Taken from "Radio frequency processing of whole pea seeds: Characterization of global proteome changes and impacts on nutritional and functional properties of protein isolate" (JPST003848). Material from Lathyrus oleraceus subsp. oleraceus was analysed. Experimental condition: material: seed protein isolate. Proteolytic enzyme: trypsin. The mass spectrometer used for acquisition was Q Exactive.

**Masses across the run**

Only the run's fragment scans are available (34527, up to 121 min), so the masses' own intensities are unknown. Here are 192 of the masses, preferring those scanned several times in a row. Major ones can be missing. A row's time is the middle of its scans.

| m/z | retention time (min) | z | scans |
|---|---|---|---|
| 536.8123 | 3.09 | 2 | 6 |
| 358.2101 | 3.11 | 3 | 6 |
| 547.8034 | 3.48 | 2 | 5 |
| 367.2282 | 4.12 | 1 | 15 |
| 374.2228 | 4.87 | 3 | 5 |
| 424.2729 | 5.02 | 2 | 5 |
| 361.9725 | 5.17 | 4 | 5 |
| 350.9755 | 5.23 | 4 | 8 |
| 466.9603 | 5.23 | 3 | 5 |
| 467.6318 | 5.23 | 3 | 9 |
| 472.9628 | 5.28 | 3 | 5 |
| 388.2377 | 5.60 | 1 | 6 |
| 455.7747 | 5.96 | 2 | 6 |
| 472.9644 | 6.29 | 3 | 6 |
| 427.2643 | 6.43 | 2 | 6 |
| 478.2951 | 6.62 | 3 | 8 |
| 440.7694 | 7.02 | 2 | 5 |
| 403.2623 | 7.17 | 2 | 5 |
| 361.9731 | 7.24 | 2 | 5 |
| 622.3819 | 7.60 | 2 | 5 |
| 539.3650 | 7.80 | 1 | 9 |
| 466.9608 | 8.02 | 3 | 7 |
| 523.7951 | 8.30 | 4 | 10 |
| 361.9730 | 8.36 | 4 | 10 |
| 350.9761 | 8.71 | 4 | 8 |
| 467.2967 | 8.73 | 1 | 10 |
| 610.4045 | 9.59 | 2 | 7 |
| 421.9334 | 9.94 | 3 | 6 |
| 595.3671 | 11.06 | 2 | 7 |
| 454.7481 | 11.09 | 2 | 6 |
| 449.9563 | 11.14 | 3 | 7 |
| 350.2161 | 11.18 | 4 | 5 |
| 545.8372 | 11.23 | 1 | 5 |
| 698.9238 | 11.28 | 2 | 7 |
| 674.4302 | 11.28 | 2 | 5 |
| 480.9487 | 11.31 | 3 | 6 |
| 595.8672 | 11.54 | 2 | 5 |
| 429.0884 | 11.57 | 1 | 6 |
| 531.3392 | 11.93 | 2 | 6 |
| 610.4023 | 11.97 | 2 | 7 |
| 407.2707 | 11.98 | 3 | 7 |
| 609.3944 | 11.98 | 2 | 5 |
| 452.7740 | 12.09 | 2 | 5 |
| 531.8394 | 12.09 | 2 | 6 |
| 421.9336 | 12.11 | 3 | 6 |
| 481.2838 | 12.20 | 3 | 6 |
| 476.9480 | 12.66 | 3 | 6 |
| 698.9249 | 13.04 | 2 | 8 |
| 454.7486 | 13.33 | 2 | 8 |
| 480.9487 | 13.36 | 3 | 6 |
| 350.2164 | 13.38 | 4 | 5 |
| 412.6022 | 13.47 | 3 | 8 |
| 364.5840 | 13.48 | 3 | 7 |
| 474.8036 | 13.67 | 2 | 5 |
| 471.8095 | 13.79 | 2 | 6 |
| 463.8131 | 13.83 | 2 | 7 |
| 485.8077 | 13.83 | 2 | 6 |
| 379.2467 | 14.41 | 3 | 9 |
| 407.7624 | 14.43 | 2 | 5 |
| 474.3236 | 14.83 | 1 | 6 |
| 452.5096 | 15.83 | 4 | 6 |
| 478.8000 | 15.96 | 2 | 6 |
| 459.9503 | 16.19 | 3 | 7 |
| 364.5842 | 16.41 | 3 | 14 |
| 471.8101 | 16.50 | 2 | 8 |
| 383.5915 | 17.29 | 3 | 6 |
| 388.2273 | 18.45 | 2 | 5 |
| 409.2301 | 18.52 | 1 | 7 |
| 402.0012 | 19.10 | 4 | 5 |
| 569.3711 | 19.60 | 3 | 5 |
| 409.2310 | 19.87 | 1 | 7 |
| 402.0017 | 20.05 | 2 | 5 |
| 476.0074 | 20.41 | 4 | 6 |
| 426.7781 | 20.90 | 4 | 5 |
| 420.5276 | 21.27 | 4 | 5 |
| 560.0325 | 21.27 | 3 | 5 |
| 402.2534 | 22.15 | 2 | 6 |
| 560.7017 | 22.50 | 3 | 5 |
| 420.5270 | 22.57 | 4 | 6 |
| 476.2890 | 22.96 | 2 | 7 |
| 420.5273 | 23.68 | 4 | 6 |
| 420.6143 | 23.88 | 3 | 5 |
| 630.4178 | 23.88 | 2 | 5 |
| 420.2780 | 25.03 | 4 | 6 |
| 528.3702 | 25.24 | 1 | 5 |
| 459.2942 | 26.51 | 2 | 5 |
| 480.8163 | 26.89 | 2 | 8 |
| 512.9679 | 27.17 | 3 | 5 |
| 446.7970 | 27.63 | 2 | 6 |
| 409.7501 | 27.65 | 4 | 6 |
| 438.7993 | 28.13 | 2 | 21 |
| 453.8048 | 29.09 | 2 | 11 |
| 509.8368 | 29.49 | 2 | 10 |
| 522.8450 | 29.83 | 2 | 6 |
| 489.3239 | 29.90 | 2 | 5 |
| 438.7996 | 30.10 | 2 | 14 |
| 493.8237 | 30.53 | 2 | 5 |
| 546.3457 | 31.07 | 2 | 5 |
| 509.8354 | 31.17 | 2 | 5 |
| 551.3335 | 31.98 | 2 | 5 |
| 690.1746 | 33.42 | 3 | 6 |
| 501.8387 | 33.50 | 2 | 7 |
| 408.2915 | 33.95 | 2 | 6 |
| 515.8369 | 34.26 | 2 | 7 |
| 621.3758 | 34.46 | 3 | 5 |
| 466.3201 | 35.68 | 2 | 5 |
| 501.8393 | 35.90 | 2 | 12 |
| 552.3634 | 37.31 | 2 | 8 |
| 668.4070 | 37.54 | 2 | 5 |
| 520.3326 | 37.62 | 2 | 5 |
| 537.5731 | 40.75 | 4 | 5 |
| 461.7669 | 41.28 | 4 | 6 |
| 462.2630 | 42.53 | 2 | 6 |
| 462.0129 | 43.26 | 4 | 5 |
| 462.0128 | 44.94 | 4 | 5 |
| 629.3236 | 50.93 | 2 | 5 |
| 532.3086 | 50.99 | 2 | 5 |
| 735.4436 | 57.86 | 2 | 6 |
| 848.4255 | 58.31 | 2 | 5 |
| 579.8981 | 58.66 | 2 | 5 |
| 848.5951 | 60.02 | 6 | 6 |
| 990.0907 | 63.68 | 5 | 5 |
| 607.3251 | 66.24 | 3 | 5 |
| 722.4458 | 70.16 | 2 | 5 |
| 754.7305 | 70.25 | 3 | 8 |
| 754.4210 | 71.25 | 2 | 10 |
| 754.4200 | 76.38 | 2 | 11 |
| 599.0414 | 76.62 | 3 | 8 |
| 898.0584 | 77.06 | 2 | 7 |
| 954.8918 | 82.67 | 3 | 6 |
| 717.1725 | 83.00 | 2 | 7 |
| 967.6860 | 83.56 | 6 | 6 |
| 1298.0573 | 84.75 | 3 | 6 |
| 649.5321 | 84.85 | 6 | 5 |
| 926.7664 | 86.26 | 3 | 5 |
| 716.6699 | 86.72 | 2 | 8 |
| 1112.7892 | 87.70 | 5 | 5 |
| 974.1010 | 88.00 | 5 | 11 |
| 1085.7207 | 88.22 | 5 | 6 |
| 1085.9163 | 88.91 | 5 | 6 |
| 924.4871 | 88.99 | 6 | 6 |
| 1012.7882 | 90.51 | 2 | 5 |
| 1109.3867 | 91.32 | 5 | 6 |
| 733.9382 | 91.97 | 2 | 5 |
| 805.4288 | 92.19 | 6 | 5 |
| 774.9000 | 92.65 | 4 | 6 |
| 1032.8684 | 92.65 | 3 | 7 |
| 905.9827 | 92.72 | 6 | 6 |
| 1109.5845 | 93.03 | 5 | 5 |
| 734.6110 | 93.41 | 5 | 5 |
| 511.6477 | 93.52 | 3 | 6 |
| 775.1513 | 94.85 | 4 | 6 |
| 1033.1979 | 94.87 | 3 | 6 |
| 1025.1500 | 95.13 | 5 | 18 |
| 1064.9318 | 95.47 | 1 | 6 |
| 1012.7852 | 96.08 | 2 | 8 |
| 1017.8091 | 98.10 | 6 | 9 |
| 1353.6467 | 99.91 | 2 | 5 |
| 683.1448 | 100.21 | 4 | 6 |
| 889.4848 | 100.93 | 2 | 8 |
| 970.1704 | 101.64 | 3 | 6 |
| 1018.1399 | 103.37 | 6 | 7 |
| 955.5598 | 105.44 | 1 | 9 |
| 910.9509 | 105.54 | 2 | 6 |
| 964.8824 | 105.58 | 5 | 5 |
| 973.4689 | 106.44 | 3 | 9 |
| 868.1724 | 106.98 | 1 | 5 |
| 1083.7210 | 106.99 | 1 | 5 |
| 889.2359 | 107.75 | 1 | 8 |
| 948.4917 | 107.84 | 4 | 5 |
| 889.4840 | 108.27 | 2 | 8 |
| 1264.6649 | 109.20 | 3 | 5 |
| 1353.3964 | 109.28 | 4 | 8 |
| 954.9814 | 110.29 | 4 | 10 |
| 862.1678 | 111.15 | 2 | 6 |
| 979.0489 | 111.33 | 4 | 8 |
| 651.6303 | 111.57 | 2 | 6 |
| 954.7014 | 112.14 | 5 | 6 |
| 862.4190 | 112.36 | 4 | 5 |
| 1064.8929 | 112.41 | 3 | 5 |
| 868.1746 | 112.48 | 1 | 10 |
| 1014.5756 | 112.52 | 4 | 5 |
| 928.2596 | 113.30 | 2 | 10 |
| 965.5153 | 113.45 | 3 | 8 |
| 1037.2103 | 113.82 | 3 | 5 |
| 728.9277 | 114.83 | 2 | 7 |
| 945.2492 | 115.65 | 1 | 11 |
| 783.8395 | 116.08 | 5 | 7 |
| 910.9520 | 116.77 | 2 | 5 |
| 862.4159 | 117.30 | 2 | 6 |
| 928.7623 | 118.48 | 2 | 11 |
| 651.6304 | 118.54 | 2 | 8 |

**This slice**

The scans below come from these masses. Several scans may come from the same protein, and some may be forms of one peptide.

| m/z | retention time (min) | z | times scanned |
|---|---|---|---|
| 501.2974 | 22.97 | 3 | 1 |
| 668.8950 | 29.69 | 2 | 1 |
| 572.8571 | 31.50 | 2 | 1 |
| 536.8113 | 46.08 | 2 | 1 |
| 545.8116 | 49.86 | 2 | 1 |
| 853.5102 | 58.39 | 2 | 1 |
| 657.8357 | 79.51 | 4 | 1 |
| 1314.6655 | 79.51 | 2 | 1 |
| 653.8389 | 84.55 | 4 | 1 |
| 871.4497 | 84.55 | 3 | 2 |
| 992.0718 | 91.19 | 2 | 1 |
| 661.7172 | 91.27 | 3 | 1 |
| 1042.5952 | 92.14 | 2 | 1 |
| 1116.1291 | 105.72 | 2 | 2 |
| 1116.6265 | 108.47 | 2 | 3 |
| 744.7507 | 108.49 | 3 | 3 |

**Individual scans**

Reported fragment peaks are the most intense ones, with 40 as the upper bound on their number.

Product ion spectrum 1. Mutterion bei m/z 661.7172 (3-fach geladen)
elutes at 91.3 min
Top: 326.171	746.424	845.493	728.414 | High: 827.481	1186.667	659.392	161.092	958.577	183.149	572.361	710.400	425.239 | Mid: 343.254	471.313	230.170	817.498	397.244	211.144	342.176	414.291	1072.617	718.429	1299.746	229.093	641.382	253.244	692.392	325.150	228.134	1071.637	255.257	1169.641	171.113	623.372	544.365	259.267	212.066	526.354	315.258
Match: (tmt)-LAGTSSVINNLPLDVVAA, almost certain
Ion assignments: 161.092 -> y2, 171.113 -> internal VA, 183.149 -> internal LP-CO, 211.144 -> internal LP, 228.134 -> internal IN, 229.093 -> internal NN, 230.170 -> intact tag, 315.258 -> a1, 326.171 -> internal PLD, 342.176 -> internal INN, 343.254 -> b1, 414.291 -> b2, 425.239 -> internal PLDV, 471.313 -> b3, 544.365 -> a4, 572.361 -> b4, 641.382 -> b5-H2O, 659.392 -> b5, 718.429 -> a6, 728.414 -> b6-H2O, 746.424 -> b6, 817.498 -> a7, 827.481 -> b7-H2O, 845.493 -> b7, 958.577 -> b8, 1072.617 -> b9, 1169.641 -> b10-NH3, 1186.667 -> b10, 1299.746 -> b11

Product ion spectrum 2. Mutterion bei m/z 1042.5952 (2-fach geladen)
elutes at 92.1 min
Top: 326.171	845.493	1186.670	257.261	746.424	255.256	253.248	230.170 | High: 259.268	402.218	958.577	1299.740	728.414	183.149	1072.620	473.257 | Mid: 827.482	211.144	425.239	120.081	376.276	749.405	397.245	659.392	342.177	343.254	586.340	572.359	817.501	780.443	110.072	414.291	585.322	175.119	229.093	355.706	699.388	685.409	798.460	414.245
Compared with scan 1, the neutral mass is about 101.05 Da heavier. The peaks in common include scan 1's b4, b5, b6, b7, b8, b9, b10 and b11.
Match: (tmt)-LAGTSSVINNLPLDVVAAT, almost certain
Ion assignments: 230.170 -> intact tag, 326.171 -> internal PLD, 342.177 -> internal INN, 343.254 -> b1, 414.291 -> b2, 425.239 -> internal PLDV, 572.359 -> b4, 659.392 -> b5, 728.414 -> b6-H2O, 746.424 -> b6, 817.501 -> a7, 827.482 -> b7-H2O, 845.493 -> b7, 958.577 -> b8, 1072.620 -> b9, 1186.670 -> b10, 1299.740 -> b11

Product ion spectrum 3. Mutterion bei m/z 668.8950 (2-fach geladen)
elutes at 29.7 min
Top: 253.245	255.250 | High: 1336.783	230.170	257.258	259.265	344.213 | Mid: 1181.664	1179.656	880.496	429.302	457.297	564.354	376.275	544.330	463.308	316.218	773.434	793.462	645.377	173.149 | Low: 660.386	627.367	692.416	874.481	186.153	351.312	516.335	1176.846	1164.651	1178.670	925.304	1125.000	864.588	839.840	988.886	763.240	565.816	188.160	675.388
Match: (tmt)-NLSTQTSK(tmt), almost certain
Ion assignments: 230.170 -> intact tag, 316.218 -> a1, 344.213 -> b1, 376.275 -> y1, 429.302 -> a2, 457.297 -> b2, 463.308 -> y2, 516.335 -> a3, 544.330 -> b3, 564.354 -> y3, 627.367 -> b4-H2O, 645.377 -> b4, 660.386 -> precursor-NH3(2+), 675.388 -> y4-NH3, 692.416 -> y4, 773.434 -> b5, 793.462 -> y5, 874.481 -> b6, 880.496 -> y6, 1336.783 -> precursor

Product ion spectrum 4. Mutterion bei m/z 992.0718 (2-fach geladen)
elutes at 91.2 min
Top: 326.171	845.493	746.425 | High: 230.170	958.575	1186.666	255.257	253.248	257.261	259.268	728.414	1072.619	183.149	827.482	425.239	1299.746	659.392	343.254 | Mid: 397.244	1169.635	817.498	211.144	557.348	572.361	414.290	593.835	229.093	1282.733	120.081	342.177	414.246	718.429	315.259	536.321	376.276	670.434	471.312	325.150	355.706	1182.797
The same neutral mass as scan 1, in a different charge state and at about the same time. The peaks in common include scan 1's b4, b5, b6, b7, b8, b9, b10 and b11.
Match: (tmt)-LAGTSSVINNLPLDVVAA, almost certain
Ion assignments: 183.149 -> internal LP-CO, 211.144 -> internal LP, 229.093 -> internal NN, 230.170 -> intact tag, 315.259 -> a1, 326.171 -> internal PLD, 342.177 -> internal INN, 343.254 -> b1, 414.290 -> b2, 425.239 -> internal PLDV, 471.312 -> b3, 572.361 -> b4, 659.392 -> b5, 718.429 -> a6, 728.414 -> b6-H2O, 746.425 -> b6, 817.498 -> a7, 827.482 -> b7-H2O, 845.493 -> b7, 958.575 -> b8, 1072.619 -> b9, 1169.635 -> b10-NH3, 1186.666 -> b10, 1299.746 -> b11

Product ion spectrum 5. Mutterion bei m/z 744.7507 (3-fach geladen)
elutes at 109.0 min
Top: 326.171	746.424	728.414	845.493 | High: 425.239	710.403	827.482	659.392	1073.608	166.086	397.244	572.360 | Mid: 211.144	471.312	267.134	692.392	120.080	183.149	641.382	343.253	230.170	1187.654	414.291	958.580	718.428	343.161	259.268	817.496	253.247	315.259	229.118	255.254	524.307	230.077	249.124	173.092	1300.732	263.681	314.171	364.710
Match: (tmt)-LAGTSSVINDLPLDVVAATF, almost certain
Ion assignments: 120.080 -> imm. F, 166.086 -> y1, 173.092 -> internal AT, 183.149 -> internal LP-CO, 211.144 -> internal LP, 229.118 -> internal DL, 230.077 -> internal ND, 230.170 -> intact tag, 249.124 -> y2-H2O, 267.134 -> y2, 314.171 -> internal DVV, 315.259 -> a1, 326.171 -> internal DLP, 343.161 -> internal IND, 343.253 -> b1, 414.291 -> b2, 425.239 -> internal PLDV, 471.312 -> b3, 524.307 -> internal PLDVV, 572.360 -> b4, 641.382 -> b5-H2O, 659.392 -> b5, 718.428 -> a6, 728.414 -> b6-H2O, 746.424 -> b6, 817.496 -> a7, 827.482 -> b7-H2O, 845.493 -> b7, 958.580 -> b8, 1187.654 -> b10, 1300.732 -> b11

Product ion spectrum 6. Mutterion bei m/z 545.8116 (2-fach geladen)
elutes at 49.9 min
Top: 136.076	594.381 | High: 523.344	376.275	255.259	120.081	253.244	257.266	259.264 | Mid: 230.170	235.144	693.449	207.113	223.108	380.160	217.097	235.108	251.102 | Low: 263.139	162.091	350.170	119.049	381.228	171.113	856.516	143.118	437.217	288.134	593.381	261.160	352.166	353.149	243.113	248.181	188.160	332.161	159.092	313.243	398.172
Match: FSYVAFK(tmt), almost certain
Ion assignments: 120.081 -> imm. F, 136.076 -> imm. Y, 143.118 -> internal VA-CO, 171.113 -> internal VA, 207.113 -> a2, 217.097 -> b2-H2O, 223.108 -> internal SY-CO, 230.170 -> intact tag, 235.108 -> b2, 235.144 -> internal YV-CO, 251.102 -> internal SY, 263.139 -> internal YV, 332.161 -> internal SYV-H2O, 350.170 -> internal SYV, 376.275 -> y1, 380.160 -> b3-H2O, 398.172 -> b3, 523.344 -> y2, 594.381 -> y3, 693.449 -> y4, 856.516 -> y5

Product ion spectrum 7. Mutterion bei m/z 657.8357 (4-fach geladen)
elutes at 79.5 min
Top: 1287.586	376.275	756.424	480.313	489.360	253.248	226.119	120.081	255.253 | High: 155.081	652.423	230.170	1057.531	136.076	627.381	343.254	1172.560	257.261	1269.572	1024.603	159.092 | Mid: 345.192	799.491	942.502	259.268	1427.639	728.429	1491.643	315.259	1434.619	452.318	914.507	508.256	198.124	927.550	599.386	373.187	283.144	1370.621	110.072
Match: (tmt)-IHFEWDDDM(ox)GIPGAFYIK(tmt), almost certain
Ion assignments: 110.072 -> imm. H, 120.081 -> imm. F, 136.076 -> imm. Y, 155.081 -> internal PG, 159.092 -> imm. W, 226.119 -> internal PGA, 230.170 -> intact tag, 315.259 -> a1, 343.254 -> b1, 373.187 -> internal PGAF, 376.275 -> y1, 452.318 -> a2, 480.313 -> b2, 489.360 -> y2, 599.386 -> a3, 627.381 -> b3, 652.423 -> y3, 728.429 -> a4, 756.424 -> b4, 799.491 -> y4, 914.507 -> a5, 927.550 -> y6, 942.502 -> b5, 1024.603 -> y7, 1057.531 -> b6, 1172.560 -> b7, 1269.572 -> b8-H2O, 1287.586 -> b8, 1370.621 -> b9-CH4SO, 1427.639 -> b10-CH4SO, 1434.619 -> b9, 1491.643 -> b10

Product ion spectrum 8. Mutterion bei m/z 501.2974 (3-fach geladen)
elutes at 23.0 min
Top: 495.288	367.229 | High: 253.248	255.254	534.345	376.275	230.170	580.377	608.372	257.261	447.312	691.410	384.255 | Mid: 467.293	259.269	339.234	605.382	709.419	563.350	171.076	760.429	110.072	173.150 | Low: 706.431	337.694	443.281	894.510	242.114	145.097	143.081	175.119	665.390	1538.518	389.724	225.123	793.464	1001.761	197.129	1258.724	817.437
Match: (tmt)-HQLTSTASAK(tmt), almost certain
Ion assignments: 110.072 -> imm. H, 230.170 -> intact tag, 339.234 -> a1, 367.229 -> b1, 376.275 -> y1, 389.724 -> b5-H2O(2+), 447.312 -> y2, 467.293 -> a2, 495.288 -> b2, 534.345 -> y3, 580.377 -> a3, 605.382 -> y4, 608.372 -> b3, 691.410 -> b4-H2O, 706.431 -> y5, 709.419 -> b4, 793.464 -> y6, 894.510 -> y7

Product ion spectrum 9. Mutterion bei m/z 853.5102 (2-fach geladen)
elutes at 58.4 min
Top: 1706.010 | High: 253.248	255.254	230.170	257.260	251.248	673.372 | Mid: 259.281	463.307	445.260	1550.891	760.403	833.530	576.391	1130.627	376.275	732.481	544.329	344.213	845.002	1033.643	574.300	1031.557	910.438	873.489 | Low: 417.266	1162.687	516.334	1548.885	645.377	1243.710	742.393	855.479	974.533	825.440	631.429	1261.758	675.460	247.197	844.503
Match: (tmt)-NTVESITGVISK(tmt), almost certain
Ion assignments: 230.170 -> intact tag, 344.213 -> b1, 376.275 -> y1, 417.266 -> y6(2+), 445.260 -> b2, 463.307 -> y2, 516.334 -> a3, 544.329 -> b3, 576.391 -> y3, 645.377 -> a4, 673.372 -> b4, 675.460 -> y4, 732.481 -> y5, 742.393 -> b5-H2O, 760.403 -> b5, 833.530 -> y6, 844.503 -> precursor-H2O(2+), 845.002 -> precursor-NH3(2+), 855.479 -> b6-H2O, 873.489 -> b6, 974.533 -> b7, 1031.557 -> b8, 1033.643 -> y8, 1130.627 -> b9, 1162.687 -> y9, 1243.710 -> b10, 1261.758 -> y10, 1706.010 -> precursor

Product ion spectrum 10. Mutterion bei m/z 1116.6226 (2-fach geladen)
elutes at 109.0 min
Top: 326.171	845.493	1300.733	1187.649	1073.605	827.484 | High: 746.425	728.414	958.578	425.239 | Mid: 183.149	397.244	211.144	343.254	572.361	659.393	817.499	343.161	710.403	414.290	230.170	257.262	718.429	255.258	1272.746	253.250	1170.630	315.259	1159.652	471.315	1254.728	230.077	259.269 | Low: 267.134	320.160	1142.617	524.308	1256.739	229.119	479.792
Same neutral mass as scan 5, at another charge and at about the same time. The peaks in common include scan 5's b4, b5, b6, b7, b8, b10, b11 and y2.
Match: (tmt)-LAGTSSVINDLPLDVVAATF, almost certain
Ion assignments: 183.149 -> internal LP-CO, 211.144 -> internal LP, 229.119 -> internal DL, 230.077 -> internal ND, 230.170 -> intact tag, 267.134 -> y2, 315.259 -> a1, 320.160 -> y3-H2O, 326.171 -> internal DLP, 343.161 -> internal IND, 343.254 -> b1, 414.290 -> b2, 425.239 -> internal PLDV, 471.315 -> b3, 524.308 -> internal PLDVV, 572.361 -> b4, 659.393 -> b5, 718.429 -> a6, 728.414 -> b6-H2O, 746.425 -> b6, 817.499 -> a7, 827.484 -> b7-H2O, 845.493 -> b7, 958.578 -> b8, 1142.617 -> y11-H2O, 1159.652 -> a10, 1170.630 -> b10-NH3, 1187.649 -> b10, 1300.733 -> b11

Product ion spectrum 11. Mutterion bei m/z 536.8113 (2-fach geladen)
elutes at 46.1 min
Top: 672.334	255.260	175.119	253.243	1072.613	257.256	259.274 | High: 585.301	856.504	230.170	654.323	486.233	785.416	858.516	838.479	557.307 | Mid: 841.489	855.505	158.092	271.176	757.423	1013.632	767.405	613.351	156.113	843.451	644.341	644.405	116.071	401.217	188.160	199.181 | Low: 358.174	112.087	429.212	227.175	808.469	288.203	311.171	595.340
Match: (tmt)-GM(ox)HTLIR, about even; alternatively (tmt)-M(ox)AHSLIR, less likely
Different peptides fit this precursor.
Ion assignments (best match): 112.087 -> imm. R-NH3, 158.092 -> y1-NH3, 175.119 -> y1, 230.170 -> intact tag, 271.176 -> y2-NH3, 288.203 -> y2, 644.341 -> a4, 654.323 -> b4-H2O, 672.334 -> b4, 757.423 -> a5, 767.405 -> b5-H2O, 785.416 -> b5, 1072.613 -> precursor

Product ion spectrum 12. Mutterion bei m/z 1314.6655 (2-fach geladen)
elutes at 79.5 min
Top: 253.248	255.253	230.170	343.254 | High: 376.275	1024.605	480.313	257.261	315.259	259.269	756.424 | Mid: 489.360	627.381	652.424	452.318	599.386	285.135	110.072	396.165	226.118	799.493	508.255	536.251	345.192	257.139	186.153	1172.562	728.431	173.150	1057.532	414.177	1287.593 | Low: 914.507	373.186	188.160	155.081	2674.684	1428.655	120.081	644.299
The same neutral mass as scan 7, at another charge and at about the same time. Recurring here: that scan's b6, b7, b8, y1, y2, y3, y4 and y7.
Match: (tmt)-IHFEWDDDM(ox)GIPGAFYIK(tmt), almost certain
Ion assignments: 110.072 -> imm. H, 120.081 -> imm. F, 155.081 -> internal PG, 226.118 -> internal PGA, 230.170 -> intact tag, 257.139 -> internal HF-CO, 285.135 -> internal HF, 315.259 -> a1, 343.254 -> b1, 373.186 -> internal PGAF, 376.275 -> y1, 396.165 -> internal HFE-H2O, 414.177 -> internal HFE, 452.318 -> a2, 480.313 -> b2, 489.360 -> y2, 536.251 -> internal PGAFY, 599.386 -> a3, 627.381 -> b3, 652.424 -> y3, 728.431 -> a4, 756.424 -> b4, 799.493 -> y4, 1024.605 -> y7, 1057.532 -> b6, 1172.562 -> b7, 1287.593 -> b8

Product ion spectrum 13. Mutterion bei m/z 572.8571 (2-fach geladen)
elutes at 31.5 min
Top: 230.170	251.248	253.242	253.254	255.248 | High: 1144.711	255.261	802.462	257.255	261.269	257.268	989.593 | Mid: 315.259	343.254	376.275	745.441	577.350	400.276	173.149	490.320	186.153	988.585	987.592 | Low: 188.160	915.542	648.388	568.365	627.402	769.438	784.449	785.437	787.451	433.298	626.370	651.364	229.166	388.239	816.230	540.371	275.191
Match: (tmt)-IGPASNK(tmt), almost certain
Ion assignments: 230.170 -> intact tag, 315.259 -> a1, 343.254 -> b1, 376.275 -> y1, 400.276 -> b2, 490.320 -> y2, 540.371 -> a4, 568.365 -> b4, 577.350 -> y3, 648.388 -> y4, 745.441 -> y5, 769.438 -> b6, 784.449 -> y6-H2O, 785.437 -> y6-NH3, 802.462 -> y6, 1144.711 -> precursor

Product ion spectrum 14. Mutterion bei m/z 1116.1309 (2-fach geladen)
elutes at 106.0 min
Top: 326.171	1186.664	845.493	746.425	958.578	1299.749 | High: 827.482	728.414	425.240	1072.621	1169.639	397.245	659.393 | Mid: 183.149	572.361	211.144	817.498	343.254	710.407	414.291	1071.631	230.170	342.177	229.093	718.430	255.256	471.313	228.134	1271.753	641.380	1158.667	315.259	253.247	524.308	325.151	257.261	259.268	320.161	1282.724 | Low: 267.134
Relative to scan 2, this peptide measures about 147.07 Da heavier. Shared peaks include scan 2's b4, b5, b6, b7, b8, b9, b10 and b11.
Match: (tmt)-LAGTSSVINNLPLDVVAATF, almost certain
Ion assignments: 183.149 -> internal LP-CO, 211.144 -> internal LP, 228.134 -> internal IN, 229.093 -> internal NN, 230.170 -> intact tag, 267.134 -> y2, 315.259 -> a1, 320.161 -> y3-H2O, 326.171 -> internal PLD, 342.177 -> internal INN, 343.254 -> b1, 414.291 -> b2, 425.240 -> internal PLDV, 471.313 -> b3, 524.308 -> internal PLDVV, 572.361 -> b4, 641.380 -> b5-H2O, 659.393 -> b5, 718.430 -> a6, 728.414 -> b6-H2O, 746.425 -> b6, 817.498 -> a7, 827.482 -> b7-H2O, 845.493 -> b7, 958.578 -> b8, 1072.621 -> b9, 1158.667 -> a10, 1169.639 -> b10-NH3, 1186.664 -> b10, 1271.753 -> a11, 1282.724 -> b11-NH3, 1299.749 -> b11

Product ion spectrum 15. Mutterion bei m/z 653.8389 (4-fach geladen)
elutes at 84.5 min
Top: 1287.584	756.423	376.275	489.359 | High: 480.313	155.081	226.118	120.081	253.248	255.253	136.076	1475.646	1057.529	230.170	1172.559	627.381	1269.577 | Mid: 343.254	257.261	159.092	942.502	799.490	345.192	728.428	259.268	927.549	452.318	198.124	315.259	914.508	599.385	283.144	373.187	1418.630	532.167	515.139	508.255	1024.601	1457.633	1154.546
Against scan 7, this peptide measures about 15.99 Da lighter. Recurring here: scan 7's b6, b7, b8, y1, y2, y4, y6 and y7. Moved by the same mass: scan 7's b9 to 1418.630, b10 to 1475.646.
Match: (tmt)-IHFEWDDDMGIPGAFYIK(tmt), almost certain
Ion assignments: 120.081 -> imm. F, 136.076 -> imm. Y, 155.081 -> internal PG, 159.092 -> imm. W, 226.118 -> internal PGA, 230.170 -> intact tag, 315.259 -> a1, 343.254 -> b1, 373.187 -> internal PGAF, 376.275 -> y1, 452.318 -> a2, 480.313 -> b2, 489.359 -> y2, 532.167 -> internal WDDD, 599.385 -> a3, 627.381 -> b3, 728.428 -> a4, 756.423 -> b4, 799.490 -> y4, 914.508 -> a5, 927.549 -> y6, 942.502 -> b5, 1024.601 -> y7, 1057.529 -> b6, 1154.546 -> b7-H2O, 1172.559 -> b7, 1269.577 -> b8-H2O, 1287.584 -> b8, 1418.630 -> b9, 1457.633 -> b10-H2O, 1475.646 -> b10

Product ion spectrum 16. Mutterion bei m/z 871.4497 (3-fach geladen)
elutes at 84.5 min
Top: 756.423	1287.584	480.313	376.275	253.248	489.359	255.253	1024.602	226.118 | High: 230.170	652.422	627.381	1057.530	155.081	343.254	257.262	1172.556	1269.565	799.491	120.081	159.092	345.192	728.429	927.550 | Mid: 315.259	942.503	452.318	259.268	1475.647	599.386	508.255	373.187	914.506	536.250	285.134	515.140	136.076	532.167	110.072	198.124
Same neutral mass as scan 15, in a different charge state and at about the same time. The peaks in common include that scan's b7, b8, b10, y1, y2, y4, y6 and y7.
Match: (tmt)-IHFEWDDDMGIPGAFYIK(tmt), almost certain
Ion assignments: 110.072 -> imm. H, 120.081 -> imm. F, 136.076 -> imm. Y, 155.081 -> internal PG, 159.092 -> imm. W, 226.118 -> internal PGA, 230.170 -> intact tag, 285.134 -> internal HF, 315.259 -> a1, 343.254 -> b1, 373.187 -> internal PGAF, 376.275 -> y1, 452.318 -> a2, 480.313 -> b2, 489.359 -> y2, 532.167 -> internal WDDD, 536.250 -> internal PGAFY, 599.386 -> a3, 627.381 -> b3, 652.422 -> y3, 728.429 -> a4, 756.423 -> b4, 799.491 -> y4, 914.506 -> a5, 927.550 -> y6, 942.503 -> b5, 1024.602 -> y7, 1057.530 -> b6, 1172.556 -> b7, 1269.565 -> b8-H2O, 1287.584 -> b8, 1475.647 -> b10

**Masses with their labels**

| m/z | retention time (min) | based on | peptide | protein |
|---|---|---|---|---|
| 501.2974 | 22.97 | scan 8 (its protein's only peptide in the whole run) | (tmt)-HQLTSTASAK(tmt) | RRM domain-containing protein (A0A9D4XFN8) (rests on one peptide) |
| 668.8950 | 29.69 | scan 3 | (tmt)-NLSTQTSK(tmt) | Polyadenylate-binding protein rbp45 (A0A9D4X9B6) |
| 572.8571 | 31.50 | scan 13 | (tmt)-IGPASNK(tmt) | Polyadenylate-binding protein rbp45 (A0A9D4X9B6) |
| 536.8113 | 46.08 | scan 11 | (tmt)-GM(ox)HTLIR (only a guess) | - |
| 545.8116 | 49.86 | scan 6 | FSYVAFK(tmt) | LEGA2 (or a close relative) |
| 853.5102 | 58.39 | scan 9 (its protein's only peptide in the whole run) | (tmt)-NTVESITGVISK(tmt) | PGAAIR (rests on one peptide) |
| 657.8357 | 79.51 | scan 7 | (tmt)-IHFEWDDDM(ox)GIPGAFYIK(tmt) | LOX1.3 |
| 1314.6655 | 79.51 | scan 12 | (tmt)-IHFEWDDDM(ox)GIPGAFYIK(tmt) | LOX1.3 |
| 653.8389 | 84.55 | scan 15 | (tmt)-IHFEWDDDMGIPGAFYIK(tmt) | LOX1.3 |
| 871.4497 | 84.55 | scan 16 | (tmt)-IHFEWDDDMGIPGAFYIK(tmt) | LOX1.3 |
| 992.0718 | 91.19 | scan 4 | (tmt)-LAGTSSVINNLPLDVVAA | LEGA2 (or a close relative) |
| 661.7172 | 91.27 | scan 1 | (tmt)-LAGTSSVINNLPLDVVAA | LEGA2 (or a close relative) |
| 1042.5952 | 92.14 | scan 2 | (tmt)-LAGTSSVINNLPLDVVAAT | LEGA2 (or a close relative) |
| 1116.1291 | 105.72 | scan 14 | (tmt)-LAGTSSVINNLPLDVVAATF | LEGA2 (or a close relative) |
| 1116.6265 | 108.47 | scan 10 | (tmt)-LAGTSSVINDLPLDVVAATF | LEGA2 (or a close relative) |
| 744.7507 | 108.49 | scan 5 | (tmt)-LAGTSSVINDLPLDVVAATF | LEGA2 (or a close relative) |

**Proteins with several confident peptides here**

- Scans 1, 2, 4, 5, 6, 10 and 14: 5 peptides of Legumin A2 (LEGA2, P15838). These scans cover residues 454-460 and 470-489 of its 520 residues. Each could also come from a close relative.
- Scans 3 and 13: 2 peptides of Polyadenylate-binding protein rbp45 (KIW84_040192, A0A9D4X9B6). These scans cover residues 241-255 of its 410 residues.